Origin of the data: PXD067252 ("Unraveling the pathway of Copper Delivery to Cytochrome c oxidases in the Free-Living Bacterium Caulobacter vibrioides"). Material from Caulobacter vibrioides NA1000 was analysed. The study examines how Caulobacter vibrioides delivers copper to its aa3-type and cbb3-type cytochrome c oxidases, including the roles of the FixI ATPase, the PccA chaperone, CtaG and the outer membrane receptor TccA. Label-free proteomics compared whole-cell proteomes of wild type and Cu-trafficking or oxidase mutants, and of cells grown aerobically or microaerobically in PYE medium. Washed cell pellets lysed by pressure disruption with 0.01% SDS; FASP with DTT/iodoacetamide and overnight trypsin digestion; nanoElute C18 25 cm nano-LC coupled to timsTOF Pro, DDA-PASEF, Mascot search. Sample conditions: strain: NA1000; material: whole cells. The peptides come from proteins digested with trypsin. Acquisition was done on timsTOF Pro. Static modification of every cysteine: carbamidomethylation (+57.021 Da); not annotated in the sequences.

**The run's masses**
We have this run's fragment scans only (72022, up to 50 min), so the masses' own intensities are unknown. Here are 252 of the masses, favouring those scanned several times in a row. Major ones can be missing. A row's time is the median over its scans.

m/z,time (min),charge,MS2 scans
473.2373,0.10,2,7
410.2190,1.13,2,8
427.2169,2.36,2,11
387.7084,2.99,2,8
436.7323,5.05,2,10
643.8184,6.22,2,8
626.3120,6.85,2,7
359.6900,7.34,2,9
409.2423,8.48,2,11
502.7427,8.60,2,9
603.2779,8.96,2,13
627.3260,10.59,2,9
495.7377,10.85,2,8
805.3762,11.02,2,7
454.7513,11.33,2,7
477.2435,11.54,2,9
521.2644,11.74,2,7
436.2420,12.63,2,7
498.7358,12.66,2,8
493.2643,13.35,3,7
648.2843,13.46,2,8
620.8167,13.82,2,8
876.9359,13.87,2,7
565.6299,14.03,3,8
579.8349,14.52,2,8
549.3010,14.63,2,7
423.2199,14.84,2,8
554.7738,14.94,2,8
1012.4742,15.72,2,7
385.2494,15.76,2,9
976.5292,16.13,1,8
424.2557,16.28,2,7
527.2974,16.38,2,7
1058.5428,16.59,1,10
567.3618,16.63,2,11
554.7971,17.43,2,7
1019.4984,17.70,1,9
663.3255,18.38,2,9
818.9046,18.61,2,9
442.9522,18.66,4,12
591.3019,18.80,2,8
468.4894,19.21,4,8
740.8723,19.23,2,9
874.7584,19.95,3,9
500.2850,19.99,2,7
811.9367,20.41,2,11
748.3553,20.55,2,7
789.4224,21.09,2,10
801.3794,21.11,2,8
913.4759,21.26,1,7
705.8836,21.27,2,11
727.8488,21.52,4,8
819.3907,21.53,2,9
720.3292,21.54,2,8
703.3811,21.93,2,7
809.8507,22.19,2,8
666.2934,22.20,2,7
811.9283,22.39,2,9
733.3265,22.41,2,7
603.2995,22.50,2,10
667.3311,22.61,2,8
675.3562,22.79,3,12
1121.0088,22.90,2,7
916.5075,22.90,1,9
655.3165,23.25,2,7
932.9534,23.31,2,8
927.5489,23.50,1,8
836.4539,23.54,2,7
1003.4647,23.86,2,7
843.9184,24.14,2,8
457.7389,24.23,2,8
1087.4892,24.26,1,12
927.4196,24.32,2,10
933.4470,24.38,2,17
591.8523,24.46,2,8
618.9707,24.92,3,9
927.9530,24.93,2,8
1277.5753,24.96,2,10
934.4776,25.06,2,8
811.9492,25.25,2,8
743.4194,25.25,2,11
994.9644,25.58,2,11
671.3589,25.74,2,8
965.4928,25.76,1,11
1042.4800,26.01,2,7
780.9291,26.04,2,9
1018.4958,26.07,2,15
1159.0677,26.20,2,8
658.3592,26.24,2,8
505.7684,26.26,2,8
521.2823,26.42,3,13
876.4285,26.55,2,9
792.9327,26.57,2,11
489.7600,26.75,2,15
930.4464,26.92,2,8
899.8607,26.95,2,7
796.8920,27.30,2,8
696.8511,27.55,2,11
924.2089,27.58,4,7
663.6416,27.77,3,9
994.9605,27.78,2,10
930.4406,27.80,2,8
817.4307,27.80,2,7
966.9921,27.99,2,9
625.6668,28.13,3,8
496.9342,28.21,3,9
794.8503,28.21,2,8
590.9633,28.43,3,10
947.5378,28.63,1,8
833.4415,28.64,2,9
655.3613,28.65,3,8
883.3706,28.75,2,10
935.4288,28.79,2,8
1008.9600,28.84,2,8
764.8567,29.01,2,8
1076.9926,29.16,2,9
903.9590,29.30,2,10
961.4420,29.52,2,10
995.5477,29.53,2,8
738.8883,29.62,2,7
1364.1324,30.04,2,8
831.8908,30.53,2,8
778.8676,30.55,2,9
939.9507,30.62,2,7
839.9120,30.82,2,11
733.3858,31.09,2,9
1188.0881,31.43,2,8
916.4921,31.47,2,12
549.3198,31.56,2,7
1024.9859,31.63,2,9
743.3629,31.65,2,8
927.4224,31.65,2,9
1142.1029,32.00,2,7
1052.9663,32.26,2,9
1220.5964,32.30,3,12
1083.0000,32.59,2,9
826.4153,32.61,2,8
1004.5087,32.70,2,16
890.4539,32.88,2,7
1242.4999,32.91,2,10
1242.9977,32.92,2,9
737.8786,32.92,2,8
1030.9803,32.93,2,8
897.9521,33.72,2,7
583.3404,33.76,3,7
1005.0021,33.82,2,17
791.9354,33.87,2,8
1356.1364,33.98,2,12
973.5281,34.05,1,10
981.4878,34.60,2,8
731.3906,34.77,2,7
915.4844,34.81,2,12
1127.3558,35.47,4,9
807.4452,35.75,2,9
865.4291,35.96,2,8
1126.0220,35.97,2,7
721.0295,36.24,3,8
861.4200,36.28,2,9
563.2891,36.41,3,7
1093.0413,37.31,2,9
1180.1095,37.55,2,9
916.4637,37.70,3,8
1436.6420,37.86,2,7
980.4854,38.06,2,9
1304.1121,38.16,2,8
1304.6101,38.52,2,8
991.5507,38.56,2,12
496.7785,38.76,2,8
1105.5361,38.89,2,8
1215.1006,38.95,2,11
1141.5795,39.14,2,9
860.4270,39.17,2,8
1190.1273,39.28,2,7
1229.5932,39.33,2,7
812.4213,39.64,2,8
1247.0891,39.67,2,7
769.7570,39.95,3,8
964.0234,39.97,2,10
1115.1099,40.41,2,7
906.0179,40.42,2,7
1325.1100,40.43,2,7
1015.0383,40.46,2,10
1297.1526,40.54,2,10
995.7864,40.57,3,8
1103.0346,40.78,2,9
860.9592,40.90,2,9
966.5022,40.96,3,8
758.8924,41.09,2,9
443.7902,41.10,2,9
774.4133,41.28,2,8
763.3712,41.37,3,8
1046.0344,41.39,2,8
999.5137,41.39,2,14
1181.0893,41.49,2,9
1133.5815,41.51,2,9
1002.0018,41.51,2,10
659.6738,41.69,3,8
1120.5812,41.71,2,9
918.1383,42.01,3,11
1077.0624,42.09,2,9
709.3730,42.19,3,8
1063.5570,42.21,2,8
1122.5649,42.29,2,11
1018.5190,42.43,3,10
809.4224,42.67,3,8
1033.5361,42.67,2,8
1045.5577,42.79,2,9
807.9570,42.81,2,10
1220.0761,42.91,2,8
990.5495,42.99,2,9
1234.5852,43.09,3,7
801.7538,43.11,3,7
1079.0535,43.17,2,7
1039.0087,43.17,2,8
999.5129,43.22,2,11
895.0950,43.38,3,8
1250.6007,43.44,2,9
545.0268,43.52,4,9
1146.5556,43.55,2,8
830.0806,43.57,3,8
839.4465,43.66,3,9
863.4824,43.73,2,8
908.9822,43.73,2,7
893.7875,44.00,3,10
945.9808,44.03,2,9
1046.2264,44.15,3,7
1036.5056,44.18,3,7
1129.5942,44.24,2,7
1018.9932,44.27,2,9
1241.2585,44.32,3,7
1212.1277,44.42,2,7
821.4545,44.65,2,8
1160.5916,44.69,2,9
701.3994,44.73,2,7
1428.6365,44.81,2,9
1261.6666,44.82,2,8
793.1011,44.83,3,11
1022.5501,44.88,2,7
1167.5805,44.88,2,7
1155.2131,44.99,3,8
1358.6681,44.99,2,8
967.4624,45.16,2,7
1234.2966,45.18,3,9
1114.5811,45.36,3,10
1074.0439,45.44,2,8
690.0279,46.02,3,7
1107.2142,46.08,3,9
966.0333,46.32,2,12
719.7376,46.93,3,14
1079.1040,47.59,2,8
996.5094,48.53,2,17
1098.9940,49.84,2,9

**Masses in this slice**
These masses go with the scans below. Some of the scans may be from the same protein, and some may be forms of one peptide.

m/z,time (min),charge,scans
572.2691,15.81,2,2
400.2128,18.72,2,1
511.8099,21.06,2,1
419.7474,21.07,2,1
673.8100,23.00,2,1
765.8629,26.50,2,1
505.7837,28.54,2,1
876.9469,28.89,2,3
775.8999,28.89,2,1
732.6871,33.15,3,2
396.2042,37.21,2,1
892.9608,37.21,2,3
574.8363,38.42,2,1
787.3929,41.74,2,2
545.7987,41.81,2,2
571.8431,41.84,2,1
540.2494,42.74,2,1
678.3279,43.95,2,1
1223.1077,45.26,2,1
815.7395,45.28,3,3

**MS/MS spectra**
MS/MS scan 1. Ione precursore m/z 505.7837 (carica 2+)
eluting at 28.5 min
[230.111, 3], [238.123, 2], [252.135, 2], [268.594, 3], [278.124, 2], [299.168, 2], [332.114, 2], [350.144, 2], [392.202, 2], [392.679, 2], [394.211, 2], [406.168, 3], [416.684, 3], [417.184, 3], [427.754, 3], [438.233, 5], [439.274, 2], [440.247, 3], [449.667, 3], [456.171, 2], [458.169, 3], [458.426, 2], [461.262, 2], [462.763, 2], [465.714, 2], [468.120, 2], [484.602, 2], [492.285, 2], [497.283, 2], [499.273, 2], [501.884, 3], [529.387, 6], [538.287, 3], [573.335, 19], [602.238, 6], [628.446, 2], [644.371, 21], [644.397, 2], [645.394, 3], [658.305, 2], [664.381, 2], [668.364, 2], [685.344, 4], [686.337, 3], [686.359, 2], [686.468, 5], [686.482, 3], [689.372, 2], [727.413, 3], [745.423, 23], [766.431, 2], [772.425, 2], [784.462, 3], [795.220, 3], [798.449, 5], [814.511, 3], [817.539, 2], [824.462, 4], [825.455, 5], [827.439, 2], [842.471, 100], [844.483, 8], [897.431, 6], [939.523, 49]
Best candidate: APPTAGILDR
Estimated probability: 99%
Fragment annotation:
y5	573.335
y6	644.371
y7	745.423
y8	842.471
y9	939.523
b5	438.233
y7-H2O	727.413
y8-H2O	824.462
y9-H2O++	461.262
TAG internal	230.111
PTAGI internal	440.247

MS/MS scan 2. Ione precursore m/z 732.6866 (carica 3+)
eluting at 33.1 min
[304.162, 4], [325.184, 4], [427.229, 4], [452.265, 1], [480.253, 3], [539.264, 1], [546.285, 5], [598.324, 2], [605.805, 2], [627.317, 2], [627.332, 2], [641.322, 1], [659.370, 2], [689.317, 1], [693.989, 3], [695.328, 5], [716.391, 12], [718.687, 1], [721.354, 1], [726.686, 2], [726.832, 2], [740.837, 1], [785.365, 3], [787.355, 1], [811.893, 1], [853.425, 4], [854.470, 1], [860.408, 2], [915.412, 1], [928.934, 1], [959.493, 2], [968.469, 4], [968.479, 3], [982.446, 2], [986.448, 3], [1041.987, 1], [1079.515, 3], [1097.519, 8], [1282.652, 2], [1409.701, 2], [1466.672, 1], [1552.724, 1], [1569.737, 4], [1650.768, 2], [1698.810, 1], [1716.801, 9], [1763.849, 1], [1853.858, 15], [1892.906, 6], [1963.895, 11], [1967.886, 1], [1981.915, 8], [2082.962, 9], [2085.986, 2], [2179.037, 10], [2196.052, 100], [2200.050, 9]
Best candidate: LTQHFCQALEDHGLIEER
Estimated probability: 99%
Fragment annotation:
y2	304.162
y4	546.285
y5	659.370
y6	716.391
y7++	427.229
y8	968.479
y9	1097.519
y10++	605.805
y11++	641.322
y12	1409.701
y13	1569.737
y13++	785.365
y14	1716.801
y15	1853.858
y16	1981.915
y17	2082.962
y17++	1041.987
b4	480.253
b6	787.355
b7	915.412
b8	986.448
b12++	740.837
b14	1650.768
b15	1763.849
b16	1892.906
y9-H2O	1079.515
y16-H2O	1963.895
y16-H2O++	982.446
b3-H2O	325.184
precursor-H2O+++	726.686
precursor	2196.052

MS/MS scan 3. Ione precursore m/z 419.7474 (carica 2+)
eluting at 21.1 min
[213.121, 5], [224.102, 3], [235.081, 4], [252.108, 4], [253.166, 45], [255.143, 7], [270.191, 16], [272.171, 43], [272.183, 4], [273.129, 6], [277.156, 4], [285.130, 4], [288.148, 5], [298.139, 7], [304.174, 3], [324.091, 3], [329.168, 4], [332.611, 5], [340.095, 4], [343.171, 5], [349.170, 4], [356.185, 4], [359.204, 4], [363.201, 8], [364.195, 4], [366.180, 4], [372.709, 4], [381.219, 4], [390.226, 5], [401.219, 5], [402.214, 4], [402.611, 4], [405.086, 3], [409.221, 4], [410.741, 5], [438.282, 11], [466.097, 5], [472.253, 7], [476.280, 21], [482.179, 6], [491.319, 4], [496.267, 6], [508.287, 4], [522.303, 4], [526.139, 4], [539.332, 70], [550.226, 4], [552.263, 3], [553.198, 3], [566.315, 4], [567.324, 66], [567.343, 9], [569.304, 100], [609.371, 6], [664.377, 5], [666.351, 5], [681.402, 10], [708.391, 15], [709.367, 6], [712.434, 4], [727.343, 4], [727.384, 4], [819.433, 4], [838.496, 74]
Best candidate: LRPAEPR
Estimated probability: 99%
Fragment annotation:
y2	272.171
y3	401.219
y4	472.253
y5	569.304
y6++	363.201
b2	270.191
b4	438.282
b5	567.324
b6	664.377
y2-NH3	255.143
b2-NH3	253.166
a5	539.332
precursor-H2O++	410.741
PAE internal	298.139

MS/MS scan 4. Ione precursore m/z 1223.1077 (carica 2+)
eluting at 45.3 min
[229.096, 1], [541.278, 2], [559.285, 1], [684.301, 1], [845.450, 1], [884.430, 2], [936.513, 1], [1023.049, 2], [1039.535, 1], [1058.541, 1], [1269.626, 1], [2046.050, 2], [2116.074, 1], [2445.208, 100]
Best candidate: DNVAFHTVSFPATILGSEEPWK
Estimated probability: 60%
Fragment annotation:
y4	559.285
y9	1058.541
y18	2046.050
b6	684.301
b8	884.430
y4-H2O	541.278
precursor	2445.208

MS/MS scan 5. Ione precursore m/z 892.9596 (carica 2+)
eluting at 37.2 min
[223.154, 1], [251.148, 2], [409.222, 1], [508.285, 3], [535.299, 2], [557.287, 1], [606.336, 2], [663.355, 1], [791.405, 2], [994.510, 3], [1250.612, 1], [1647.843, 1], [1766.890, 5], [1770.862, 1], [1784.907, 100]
Best candidate: HLGNLAGSMLPADVYAR
Estimated probability: 99%
Fragment annotation:
y3	409.222
y4	508.285
y7	791.405
y12	1250.612
y16	1647.843
b2	251.148
b5	535.299
b6	606.336
b7	663.355
b10	994.510
a2	223.154
precursor	1784.907

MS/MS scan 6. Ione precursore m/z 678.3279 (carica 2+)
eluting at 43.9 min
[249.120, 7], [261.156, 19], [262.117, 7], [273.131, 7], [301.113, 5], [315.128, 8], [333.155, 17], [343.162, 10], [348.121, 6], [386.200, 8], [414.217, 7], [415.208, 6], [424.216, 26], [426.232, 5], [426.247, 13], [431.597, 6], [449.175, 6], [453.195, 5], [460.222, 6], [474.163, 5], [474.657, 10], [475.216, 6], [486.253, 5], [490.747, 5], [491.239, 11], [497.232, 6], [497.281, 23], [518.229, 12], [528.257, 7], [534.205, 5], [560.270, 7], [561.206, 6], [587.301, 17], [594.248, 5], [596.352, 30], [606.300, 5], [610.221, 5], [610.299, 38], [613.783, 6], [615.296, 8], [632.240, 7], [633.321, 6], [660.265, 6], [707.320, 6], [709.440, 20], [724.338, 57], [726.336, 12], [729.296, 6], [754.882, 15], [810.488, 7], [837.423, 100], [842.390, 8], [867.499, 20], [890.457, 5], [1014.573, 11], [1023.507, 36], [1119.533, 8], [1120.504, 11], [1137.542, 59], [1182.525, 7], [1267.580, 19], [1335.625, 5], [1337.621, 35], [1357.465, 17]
Best candidate: AFNWLNWYGGK
Estimated probability: 99%
Fragment annotation:
y3	261.156
y4	424.216
y5	610.299
y6	724.338
y7	837.423
y8	1023.507
y9	1137.542
b3	333.155
y6-NH3	707.320
y9-NH3	1120.504
y10-NH3	1267.580
b5-NH3	615.296
FN internal	262.117
NWLN internal	528.257

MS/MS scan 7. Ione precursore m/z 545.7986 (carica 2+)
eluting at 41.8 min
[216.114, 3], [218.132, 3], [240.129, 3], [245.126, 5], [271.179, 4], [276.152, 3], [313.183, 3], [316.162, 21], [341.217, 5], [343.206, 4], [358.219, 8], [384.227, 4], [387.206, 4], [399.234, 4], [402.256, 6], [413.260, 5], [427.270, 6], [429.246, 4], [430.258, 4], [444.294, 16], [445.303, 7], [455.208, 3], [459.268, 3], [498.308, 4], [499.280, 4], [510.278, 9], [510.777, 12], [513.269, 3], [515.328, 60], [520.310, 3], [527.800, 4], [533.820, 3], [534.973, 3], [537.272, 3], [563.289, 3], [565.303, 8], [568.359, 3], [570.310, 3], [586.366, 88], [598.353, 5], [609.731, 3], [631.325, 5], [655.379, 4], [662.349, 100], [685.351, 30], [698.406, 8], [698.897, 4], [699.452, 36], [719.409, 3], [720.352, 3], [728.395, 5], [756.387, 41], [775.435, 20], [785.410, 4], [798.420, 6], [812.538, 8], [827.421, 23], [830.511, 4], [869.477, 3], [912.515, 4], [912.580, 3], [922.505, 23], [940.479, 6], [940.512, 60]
Best candidate: APFIPFAAEK
Estimated probability: 99%
Fragment annotation:
y2	276.152
y5	565.303
y6	662.349
y7	775.435
y8	922.505
y9++	510.278
b3	316.162
b4	429.246

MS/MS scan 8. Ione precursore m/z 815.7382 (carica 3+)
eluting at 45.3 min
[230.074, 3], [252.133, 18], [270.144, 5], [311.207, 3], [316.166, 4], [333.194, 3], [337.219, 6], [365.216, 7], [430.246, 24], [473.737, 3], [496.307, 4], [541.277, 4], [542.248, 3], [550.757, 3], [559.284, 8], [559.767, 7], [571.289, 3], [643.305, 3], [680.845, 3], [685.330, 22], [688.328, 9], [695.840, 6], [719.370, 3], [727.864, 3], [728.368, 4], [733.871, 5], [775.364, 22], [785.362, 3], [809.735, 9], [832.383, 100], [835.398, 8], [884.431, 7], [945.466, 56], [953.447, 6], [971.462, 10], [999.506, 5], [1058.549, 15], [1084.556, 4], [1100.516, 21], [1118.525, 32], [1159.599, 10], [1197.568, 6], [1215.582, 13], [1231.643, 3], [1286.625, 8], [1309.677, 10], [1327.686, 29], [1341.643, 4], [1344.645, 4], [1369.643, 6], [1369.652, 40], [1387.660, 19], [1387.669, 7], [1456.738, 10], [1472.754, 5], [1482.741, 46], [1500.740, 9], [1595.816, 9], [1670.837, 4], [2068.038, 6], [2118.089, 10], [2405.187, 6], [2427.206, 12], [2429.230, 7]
Best candidate: DNVAFHTVSFPATILGSEEPWK
Estimated probability: 99%
Fragment annotation:
y2	333.194
y3	430.246
y4	559.284
y5	688.328
y6	775.364
y7	832.383
y8	945.466
y9	1058.549
y10	1159.599
y12	1327.686
b2	230.074
b7	785.362
b8	884.431
b9	971.462
b10	1118.525
b10++	559.767
b11	1215.582
b12	1286.625
b13	1387.660
b14	1500.740
b16	1670.837
y2-NH3	316.166
y4-H2O	541.277
y10-H2O++	571.289
y12-H2O	1309.677
y13-H2O	1456.738
b9-H2O	953.447
b10-H2O	1100.516
b10-H2O++	550.757
b11-H2O	1197.568
b13-H2O	1369.652
b13-H2O++	685.330
b14-H2O	1482.741
b15-H2O	1595.816
a14	1472.754
precursor-H2O+++	809.735
PAT-H2O internal	252.133
PAT internal	270.144

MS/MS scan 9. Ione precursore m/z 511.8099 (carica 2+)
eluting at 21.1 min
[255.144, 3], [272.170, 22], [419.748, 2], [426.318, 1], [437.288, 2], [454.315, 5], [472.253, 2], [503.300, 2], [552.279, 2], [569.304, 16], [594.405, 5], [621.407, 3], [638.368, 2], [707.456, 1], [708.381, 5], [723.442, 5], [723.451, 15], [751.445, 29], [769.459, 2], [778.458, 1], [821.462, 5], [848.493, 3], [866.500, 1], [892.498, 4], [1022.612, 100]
Compared with scan 3, the neutral mass is about 184.12 Da heavier. Shared peaks include that scan's y2, y4 and y5. Moved by the same mass: that scan's b2 to 454.315 (b4 here), b5 to 751.445 (b7 here), b6 to 848.493 (b8 here).
Best candidate: IALRPAEPR
Estimated probability: 99%
Fragment annotation:
y2	272.170
y4	472.253
y5	569.304
y7++	419.748
b4	454.315
b7	751.445
b8	848.493
y2-NH3	255.144
y5-NH3	552.279
y6-NH3	708.381
y7-NH3	821.462
y8-NH3	892.498
b4-NH3	437.288
a4	426.318
a7	723.451
precursor-NH3++	503.300
precursor	1022.612

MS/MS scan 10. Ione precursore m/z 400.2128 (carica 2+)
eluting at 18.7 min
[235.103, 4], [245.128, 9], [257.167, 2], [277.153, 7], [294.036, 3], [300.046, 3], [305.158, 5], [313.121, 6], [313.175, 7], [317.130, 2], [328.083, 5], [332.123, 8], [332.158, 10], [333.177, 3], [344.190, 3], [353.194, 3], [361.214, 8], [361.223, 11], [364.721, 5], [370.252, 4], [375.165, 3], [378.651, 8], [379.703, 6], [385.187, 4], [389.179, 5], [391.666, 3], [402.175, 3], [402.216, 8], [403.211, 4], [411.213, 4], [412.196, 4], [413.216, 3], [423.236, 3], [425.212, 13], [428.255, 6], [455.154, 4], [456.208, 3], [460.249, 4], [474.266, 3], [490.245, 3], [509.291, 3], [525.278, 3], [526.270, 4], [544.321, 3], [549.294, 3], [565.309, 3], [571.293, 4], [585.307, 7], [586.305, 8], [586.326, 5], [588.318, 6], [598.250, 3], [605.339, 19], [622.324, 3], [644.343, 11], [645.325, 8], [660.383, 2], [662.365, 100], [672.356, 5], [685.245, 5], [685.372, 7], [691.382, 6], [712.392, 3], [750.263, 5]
Best candidate: HGPFSVR
Estimated probability: 80%
Fragment annotation:
y3	361.223
y5	605.339
y6	662.365
y3-NH3	344.190
y5-NH3	588.318
y6-H2O	644.343
y6-NH3	645.325
PFS internal	332.158
GPFS internal	389.179

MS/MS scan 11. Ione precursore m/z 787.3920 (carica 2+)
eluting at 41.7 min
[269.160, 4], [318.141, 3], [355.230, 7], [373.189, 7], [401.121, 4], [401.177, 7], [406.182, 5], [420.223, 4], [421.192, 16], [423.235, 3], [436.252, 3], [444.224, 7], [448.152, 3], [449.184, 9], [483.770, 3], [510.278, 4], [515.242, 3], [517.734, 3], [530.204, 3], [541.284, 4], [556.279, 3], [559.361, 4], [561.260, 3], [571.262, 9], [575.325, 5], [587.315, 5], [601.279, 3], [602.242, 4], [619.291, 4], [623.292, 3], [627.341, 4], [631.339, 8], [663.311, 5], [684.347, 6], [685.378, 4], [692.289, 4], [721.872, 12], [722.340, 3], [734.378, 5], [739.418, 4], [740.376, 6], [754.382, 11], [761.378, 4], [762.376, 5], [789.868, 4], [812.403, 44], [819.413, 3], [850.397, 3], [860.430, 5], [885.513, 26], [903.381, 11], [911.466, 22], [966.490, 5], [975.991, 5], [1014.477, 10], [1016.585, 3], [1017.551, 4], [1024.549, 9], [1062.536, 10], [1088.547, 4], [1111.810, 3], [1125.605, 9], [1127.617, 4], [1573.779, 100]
Best candidate: MPGYTLVGAFAQYR
Estimated probability: 99%
Fragment annotation:
y5	684.347
y7	812.403
y8	911.466
y9	1024.549
y10	1125.605
y13++	721.872
b4	449.184
b6	663.311
b7	762.376
b8	819.413
a4	421.192
precursor	1573.779
PGY internal	318.141
PGYTLV internal	631.339

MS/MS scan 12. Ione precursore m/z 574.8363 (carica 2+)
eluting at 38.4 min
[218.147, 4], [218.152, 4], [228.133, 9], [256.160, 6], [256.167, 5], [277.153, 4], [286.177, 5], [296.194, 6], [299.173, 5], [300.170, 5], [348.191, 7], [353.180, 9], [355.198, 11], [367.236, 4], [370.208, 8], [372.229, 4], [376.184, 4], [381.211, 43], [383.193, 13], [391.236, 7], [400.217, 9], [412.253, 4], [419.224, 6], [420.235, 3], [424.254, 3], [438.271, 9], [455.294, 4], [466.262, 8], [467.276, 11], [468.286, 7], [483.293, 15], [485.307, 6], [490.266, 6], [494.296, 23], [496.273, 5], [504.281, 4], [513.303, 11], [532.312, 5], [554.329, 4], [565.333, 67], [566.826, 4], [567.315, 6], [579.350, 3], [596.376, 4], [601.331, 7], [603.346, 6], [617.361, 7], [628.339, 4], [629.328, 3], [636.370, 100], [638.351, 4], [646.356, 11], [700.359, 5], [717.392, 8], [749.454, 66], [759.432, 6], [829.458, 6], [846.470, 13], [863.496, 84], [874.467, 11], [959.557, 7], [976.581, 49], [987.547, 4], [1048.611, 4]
Best candidate: TALNLAALYAK
Estimated probability: 99%
Fragment annotation:
y2	218.152
y3	381.211
y4	494.296
y5	565.333
y6	636.370
y7	749.454
y8	863.496
y9	976.581
b3	286.177
b4	400.217
b5	513.303
y8-NH3	846.470
y9-NH3	959.557
b4-NH3	383.193
b5-NH3	496.273
b6-NH3	567.315
b7-NH3	638.351
a5	485.307
LN internal	228.133
LAA internal	256.167
LY internal	277.153
ALN internal	299.173
ALY internal	348.191
NLAA internal	370.208
ALNL internal	412.253

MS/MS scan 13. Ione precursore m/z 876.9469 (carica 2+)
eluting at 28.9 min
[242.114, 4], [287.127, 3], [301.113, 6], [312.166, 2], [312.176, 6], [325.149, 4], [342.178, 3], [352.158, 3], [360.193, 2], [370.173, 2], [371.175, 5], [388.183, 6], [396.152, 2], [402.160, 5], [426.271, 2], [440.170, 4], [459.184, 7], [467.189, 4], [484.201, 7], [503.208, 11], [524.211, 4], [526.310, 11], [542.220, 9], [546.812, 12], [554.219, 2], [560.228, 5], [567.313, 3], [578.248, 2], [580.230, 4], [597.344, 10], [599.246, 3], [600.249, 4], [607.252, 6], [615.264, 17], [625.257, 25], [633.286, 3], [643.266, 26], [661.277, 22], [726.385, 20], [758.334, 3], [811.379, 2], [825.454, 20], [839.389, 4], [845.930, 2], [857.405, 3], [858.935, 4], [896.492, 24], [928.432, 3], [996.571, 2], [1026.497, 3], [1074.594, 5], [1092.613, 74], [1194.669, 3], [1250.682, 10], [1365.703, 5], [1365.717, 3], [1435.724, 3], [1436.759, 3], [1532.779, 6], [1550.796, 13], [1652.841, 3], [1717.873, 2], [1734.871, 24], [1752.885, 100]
Best candidate: TTGGADGTPVAVEATLHR
Estimated probability: 99%
Fragment annotation:
y2	312.176
y4	526.310
y5	597.344
y6	726.385
y7	825.454
y8	896.492
y10	1092.613
y10++	546.812
y12	1250.682
y13	1365.717
y14	1436.759
y16	1550.796
b5	388.183
b6	503.208
b7	560.228
b8	661.277
b9	758.334
b10	857.405
b11	928.432
y10-H2O	1074.594
y16-H2O	1532.779
b3-H2O	242.114
b5-H2O	370.173
b7-H2O	542.220
b8-H2O	643.266
b10-H2O	839.389
a8	633.286
precursor	1752.885
GGAD internal	301.113
PVAVEA internal	567.313

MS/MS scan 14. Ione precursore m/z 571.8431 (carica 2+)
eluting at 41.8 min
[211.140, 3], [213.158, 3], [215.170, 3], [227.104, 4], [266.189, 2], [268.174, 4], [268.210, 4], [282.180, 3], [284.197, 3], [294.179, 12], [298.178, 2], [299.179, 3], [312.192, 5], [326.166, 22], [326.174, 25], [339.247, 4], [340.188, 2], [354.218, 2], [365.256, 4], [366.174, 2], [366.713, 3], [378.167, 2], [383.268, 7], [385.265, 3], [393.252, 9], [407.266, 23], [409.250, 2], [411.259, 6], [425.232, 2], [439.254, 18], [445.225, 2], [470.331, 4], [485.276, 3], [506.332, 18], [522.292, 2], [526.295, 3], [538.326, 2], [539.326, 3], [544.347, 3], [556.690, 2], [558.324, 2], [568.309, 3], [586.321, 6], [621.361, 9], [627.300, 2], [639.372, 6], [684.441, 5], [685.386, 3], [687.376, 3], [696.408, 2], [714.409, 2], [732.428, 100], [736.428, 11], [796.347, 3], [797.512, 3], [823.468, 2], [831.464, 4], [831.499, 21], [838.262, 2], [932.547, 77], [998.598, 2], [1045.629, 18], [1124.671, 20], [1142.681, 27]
Best candidate: PITVPEVLFK
Estimated probability: 99%
Fragment annotation:
y2	294.179
y3	407.266
y4	506.332
y6	732.428
y6++	366.713
y7	831.499
y8	932.547
y9	1045.629
b2	211.140
b3	312.192
b4	411.259
b7	736.428
y6-H2O	714.409
b4-H2O	393.252
a3	284.197
a4	383.268
precursor	1142.681
VL internal	213.158
PE internal	227.104
TVP internal	298.178
PEVL internal	439.254
PEVLF internal	586.321

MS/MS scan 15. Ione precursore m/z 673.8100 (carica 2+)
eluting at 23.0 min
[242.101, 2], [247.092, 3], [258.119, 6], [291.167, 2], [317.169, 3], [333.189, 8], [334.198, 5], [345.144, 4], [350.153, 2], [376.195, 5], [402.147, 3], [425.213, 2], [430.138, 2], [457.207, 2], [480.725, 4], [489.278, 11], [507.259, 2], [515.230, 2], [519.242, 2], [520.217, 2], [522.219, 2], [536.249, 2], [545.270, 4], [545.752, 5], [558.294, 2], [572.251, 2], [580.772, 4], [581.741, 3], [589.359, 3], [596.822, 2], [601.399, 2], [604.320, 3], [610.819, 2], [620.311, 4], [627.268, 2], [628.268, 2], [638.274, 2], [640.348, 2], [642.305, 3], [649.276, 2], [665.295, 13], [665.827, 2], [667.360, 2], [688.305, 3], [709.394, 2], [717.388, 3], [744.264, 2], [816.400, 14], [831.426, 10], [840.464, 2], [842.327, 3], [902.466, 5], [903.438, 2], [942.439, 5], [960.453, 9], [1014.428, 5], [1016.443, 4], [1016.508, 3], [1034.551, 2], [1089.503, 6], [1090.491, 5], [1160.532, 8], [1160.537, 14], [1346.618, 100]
Best candidate: WAEGSPDRDWK
Estimated probability: 99%
Fragment annotation:
y2	333.189
y4	604.320
y6	816.400
y7	903.438
y8	960.453
y8++	480.725
y9	1089.503
y10	1160.532
y10++	580.772
b2	258.119
b6	628.268
b9	1014.428
y8-H2O	942.439
y9-H2O++	536.249
y10-NH3++	572.251
precursor-NH3++	665.295
precursor	1346.618

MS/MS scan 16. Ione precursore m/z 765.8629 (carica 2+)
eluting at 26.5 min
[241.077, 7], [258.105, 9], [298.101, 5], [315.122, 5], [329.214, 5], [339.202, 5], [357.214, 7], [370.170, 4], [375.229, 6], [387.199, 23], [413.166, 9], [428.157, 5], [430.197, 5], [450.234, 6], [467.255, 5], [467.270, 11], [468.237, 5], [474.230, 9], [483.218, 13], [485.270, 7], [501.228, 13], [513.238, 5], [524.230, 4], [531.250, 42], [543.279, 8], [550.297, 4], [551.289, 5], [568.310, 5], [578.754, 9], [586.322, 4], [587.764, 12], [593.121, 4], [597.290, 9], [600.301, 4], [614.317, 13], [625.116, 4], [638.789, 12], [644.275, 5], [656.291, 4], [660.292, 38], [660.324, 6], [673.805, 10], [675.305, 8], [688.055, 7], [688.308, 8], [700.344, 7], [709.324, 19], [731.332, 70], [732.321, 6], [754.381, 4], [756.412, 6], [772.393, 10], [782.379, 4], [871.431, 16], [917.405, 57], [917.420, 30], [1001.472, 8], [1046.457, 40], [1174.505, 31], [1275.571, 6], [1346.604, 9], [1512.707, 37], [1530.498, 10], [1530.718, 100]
Best candidate: IAATQEWAEGSPDR
Estimated probability: 99%
Fragment annotation:
y3	387.199
y4	474.230
y5	531.250
y6	660.292
y7	731.332
y8	917.405
y9	1046.457
y10	1174.505
y10++	587.764
y11	1275.571
y12	1346.604
y12++	673.805
y13++	709.324
b4	357.214
b5	485.270
b6	614.317
b8	871.431
y3-NH3	370.170
y5-H2O	513.238
y10-H2O++	578.754
b4-H2O	339.202
b5-H2O	467.255
b5-NH3	468.237
b6-NH3	597.290
b7-H2O	782.379
a6	586.322
precursor	1530.718
ATQE internal	430.197

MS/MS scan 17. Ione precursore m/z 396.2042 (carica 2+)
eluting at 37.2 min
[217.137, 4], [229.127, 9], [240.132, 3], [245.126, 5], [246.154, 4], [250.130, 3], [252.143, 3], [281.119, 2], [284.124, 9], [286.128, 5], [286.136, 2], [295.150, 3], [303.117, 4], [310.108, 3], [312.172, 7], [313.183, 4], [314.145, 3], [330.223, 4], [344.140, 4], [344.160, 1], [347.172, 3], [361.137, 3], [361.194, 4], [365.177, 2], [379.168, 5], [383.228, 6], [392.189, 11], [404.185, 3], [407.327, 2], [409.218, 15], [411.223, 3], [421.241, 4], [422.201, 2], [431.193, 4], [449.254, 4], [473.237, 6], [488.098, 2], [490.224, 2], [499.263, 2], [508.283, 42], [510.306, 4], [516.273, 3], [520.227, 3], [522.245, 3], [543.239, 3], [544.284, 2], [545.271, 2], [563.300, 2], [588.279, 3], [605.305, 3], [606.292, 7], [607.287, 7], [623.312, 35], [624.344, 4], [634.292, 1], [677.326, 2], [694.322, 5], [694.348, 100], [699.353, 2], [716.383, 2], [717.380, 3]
Best candidate: PADVYAR
Estimated probability: 99%
Fragment annotation:
y2	246.154
y3	409.218
y4	508.283
y5	623.312
y6	694.348
b3	284.124
y2-NH3	229.127
y3-NH3	392.189
y5-H2O	605.305
y5-NH3	606.292
y6-NH3	677.326
b4-H2O	365.177
ADV internal	286.136

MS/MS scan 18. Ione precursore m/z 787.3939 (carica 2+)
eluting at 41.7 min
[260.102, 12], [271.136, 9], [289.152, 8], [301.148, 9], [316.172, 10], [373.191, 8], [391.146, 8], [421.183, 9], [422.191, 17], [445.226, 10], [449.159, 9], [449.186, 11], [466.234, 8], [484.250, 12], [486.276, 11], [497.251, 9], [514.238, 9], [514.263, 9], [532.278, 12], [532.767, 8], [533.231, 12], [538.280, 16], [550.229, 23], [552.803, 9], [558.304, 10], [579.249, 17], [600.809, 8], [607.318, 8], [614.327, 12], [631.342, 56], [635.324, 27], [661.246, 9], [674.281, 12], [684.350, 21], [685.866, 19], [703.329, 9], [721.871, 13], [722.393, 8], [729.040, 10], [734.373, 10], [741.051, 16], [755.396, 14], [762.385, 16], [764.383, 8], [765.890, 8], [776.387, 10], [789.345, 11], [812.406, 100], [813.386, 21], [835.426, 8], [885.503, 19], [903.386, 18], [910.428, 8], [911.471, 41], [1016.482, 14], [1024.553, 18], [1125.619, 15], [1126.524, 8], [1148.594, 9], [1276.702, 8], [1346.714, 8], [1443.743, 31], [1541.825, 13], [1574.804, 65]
The same precursor as scan 11 and at about the same time. Shared peaks include scan 11's b4, b7, y5, y7, y8, y9, y10 and y13++.
Best candidate: MPGYTLVGAFAQYR
Estimated probability: 99%
Fragment annotation:
y3	466.234
y5	684.350
y6	755.396
y7	812.406
y8	911.471
y9	1024.553
y10	1125.619
y13++	721.871
b4	449.186
b5	550.229
b7	762.385
PGYTL internal	532.278
PGYTLV internal	631.342

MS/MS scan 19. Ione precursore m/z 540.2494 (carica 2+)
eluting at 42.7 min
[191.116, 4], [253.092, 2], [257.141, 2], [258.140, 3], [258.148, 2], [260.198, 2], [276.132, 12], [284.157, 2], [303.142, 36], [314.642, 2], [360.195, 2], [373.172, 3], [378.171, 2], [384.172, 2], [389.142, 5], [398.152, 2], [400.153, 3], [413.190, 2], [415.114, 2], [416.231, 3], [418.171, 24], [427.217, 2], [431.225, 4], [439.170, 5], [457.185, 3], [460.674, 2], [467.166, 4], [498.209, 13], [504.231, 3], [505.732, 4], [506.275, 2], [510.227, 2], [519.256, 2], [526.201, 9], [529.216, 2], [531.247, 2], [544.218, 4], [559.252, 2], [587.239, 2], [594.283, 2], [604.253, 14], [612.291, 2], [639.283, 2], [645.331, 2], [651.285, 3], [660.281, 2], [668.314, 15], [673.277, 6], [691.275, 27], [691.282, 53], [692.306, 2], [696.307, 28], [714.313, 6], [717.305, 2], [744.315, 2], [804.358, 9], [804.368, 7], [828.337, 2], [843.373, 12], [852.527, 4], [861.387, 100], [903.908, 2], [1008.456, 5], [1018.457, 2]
Best candidate: AFGLSWDHF
Estimated probability: 99%
Fragment annotation:
y2	303.142
y3	418.171
y4	604.253
y5	691.282
y6	804.368
y7	861.387
y8	1008.456
b3	276.132
y5-H2O	673.277
y7-H2O	843.373
a2	191.116
precursor-H2O++	531.247
DH internal	253.092
SWD internal	389.142
WDH internal	439.170
SWDH internal	526.201

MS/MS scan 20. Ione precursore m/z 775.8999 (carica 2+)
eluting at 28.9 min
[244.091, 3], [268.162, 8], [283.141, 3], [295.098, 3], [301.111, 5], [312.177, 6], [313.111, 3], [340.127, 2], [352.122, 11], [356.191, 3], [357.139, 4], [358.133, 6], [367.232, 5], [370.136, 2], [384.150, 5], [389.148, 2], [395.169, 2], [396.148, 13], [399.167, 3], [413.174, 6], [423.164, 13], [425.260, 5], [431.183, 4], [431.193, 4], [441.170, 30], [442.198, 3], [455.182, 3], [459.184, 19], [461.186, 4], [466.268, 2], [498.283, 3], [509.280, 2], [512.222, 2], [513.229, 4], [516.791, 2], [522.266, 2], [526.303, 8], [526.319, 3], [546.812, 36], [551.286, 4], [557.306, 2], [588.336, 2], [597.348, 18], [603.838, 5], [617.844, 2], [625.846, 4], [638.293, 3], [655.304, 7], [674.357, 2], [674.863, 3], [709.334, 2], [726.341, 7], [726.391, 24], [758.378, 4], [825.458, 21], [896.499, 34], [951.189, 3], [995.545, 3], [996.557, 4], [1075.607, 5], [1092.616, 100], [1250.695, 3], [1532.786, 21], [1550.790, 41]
Relative to scan 13, the neutral mass is about 202.09 Da lighter. Recurring here: scan 13's y4, y5, y6, y7, y8, y10, y10++ and y12. Shifted by that mass: scan 13's b6 to 301.111 (b4 here), b7 to 358.133 (b5 here), b8 to 459.184 (b6 here), b10 to 655.304 (b8 here), b11 to 726.341 (b9 here).
Best candidate: GGADGTPVAVEATLHR
Estimated probability: 99%
Fragment annotation:
y2	312.177
y3	425.260
y4	526.303
y5	597.348
y6	726.391
y7	825.458
y8	896.499
y9++	498.283
y10	1092.616
y10++	546.812
y12	1250.695
y12++	625.846
b4	301.111
b5	358.133
b6	459.184
b8	655.304
b9	726.341
y4-NH3	509.280
y10-NH3	1075.607
y11-H2O++	588.336
y13-H2O++	674.357
b5-H2O	340.127
b6-H2O	441.170
precursor	1550.790
GAD internal	244.091
PVAV internal	367.232
y13-H2O++ 13C	674.863

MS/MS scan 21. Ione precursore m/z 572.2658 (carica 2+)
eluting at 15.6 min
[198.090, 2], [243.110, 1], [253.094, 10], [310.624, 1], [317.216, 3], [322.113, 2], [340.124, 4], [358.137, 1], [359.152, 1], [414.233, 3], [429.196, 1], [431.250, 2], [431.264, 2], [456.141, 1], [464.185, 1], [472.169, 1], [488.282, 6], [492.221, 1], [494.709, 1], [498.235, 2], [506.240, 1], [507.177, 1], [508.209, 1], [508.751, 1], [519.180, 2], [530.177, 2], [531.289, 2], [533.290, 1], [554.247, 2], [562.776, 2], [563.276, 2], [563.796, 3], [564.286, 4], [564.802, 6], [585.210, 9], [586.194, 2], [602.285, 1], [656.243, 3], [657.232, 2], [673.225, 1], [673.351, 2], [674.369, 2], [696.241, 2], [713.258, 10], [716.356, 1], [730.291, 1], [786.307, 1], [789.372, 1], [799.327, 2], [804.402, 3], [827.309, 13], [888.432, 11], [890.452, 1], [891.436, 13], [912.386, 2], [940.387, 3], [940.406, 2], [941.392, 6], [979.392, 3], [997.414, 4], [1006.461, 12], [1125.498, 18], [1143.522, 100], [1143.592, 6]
Best candidate: HDSMNAGNLGK
Estimated probability: 99%
Fragment annotation:
y3	317.216
y4	431.264
y5	488.282
y7	673.351
y8	804.402
y9	891.436
y10	1006.461
b2	253.094
b3	340.124
b5	585.210
b6	656.243
b7	713.258
b8	827.309
b9	940.387
b10	997.414
y4-NH3	414.233
b3-H2O	322.113
b7-NH3	696.241
b10-H2O	979.392
precursor	1143.522
NAG internal	243.110

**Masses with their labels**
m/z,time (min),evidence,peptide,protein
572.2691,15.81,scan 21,HDSMNAGNLGK,TonB-dependent receptor (A0A0H3CC95)
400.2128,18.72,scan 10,HGPFSVR (uncertain),"TonB-dependent receptor (A0A0H3CC95), if the peptide is right"
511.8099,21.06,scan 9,IALRPAEPR,queA
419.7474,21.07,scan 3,LRPAEPR,queA
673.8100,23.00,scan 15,WAEGSPDRDWK,metG
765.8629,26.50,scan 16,IAATQEWAEGSPDR,metG
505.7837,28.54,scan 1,APPTAGILDR,ftsX
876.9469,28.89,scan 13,TTGGADGTPVAVEATLHR,queA
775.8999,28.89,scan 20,GGADGTPVAVEATLHR,queA
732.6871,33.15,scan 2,LTQHFCQALEDHGLIEER,metG
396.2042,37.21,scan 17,PADVYAR,metG
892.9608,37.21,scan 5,HLGNLAGSMLPADVYAR,metG
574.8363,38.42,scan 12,TALNLAALYAK,metG
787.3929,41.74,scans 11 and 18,MPGYTLVGAFAQYR,TonB-dependent receptor (A0A0H3CC95)
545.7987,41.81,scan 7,APFIPFAAEK,metG
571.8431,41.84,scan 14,PITVPEVLFK,metG
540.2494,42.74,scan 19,AFGLSWDHF,metG
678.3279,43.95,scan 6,AFNWLNWYGGK,metG
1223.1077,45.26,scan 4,DNVAFHTVSFPATILGSEEPWK (uncertain),"metG, if the peptide is right"
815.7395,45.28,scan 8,DNVAFHTVSFPATILGSEEPWK,metG

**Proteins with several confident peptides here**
- Scans 2, 5, 6, 7, 8, 12, 14, 15, 16, 17 and 19: 11 peptides of Methionine--tRNA ligase (metG, B8H5U4). These scans cover residues 18-34, 84-92, 103-120, 267-283, 304-325, 332-342, 490-500, 503-512 and 542-551 of its 569 residues. Scan 4 may belong here too.
- Scans 3, 9, 13 and 20: 4 peptides of S-adenosylmethionine:tRNA ribosyltransferase-isomerase (queA, B8GVF3). These scans cover residues 15-23 and 75-92 of its 366 residues.
- Scans 11, 18 and 21: 2 peptides of TonB-dependent receptor (CCNA_03096, A0A0H3CC95). These scans cover residues 292-302 and 766-779 of its 831 residues. Scan 10 may belong here too.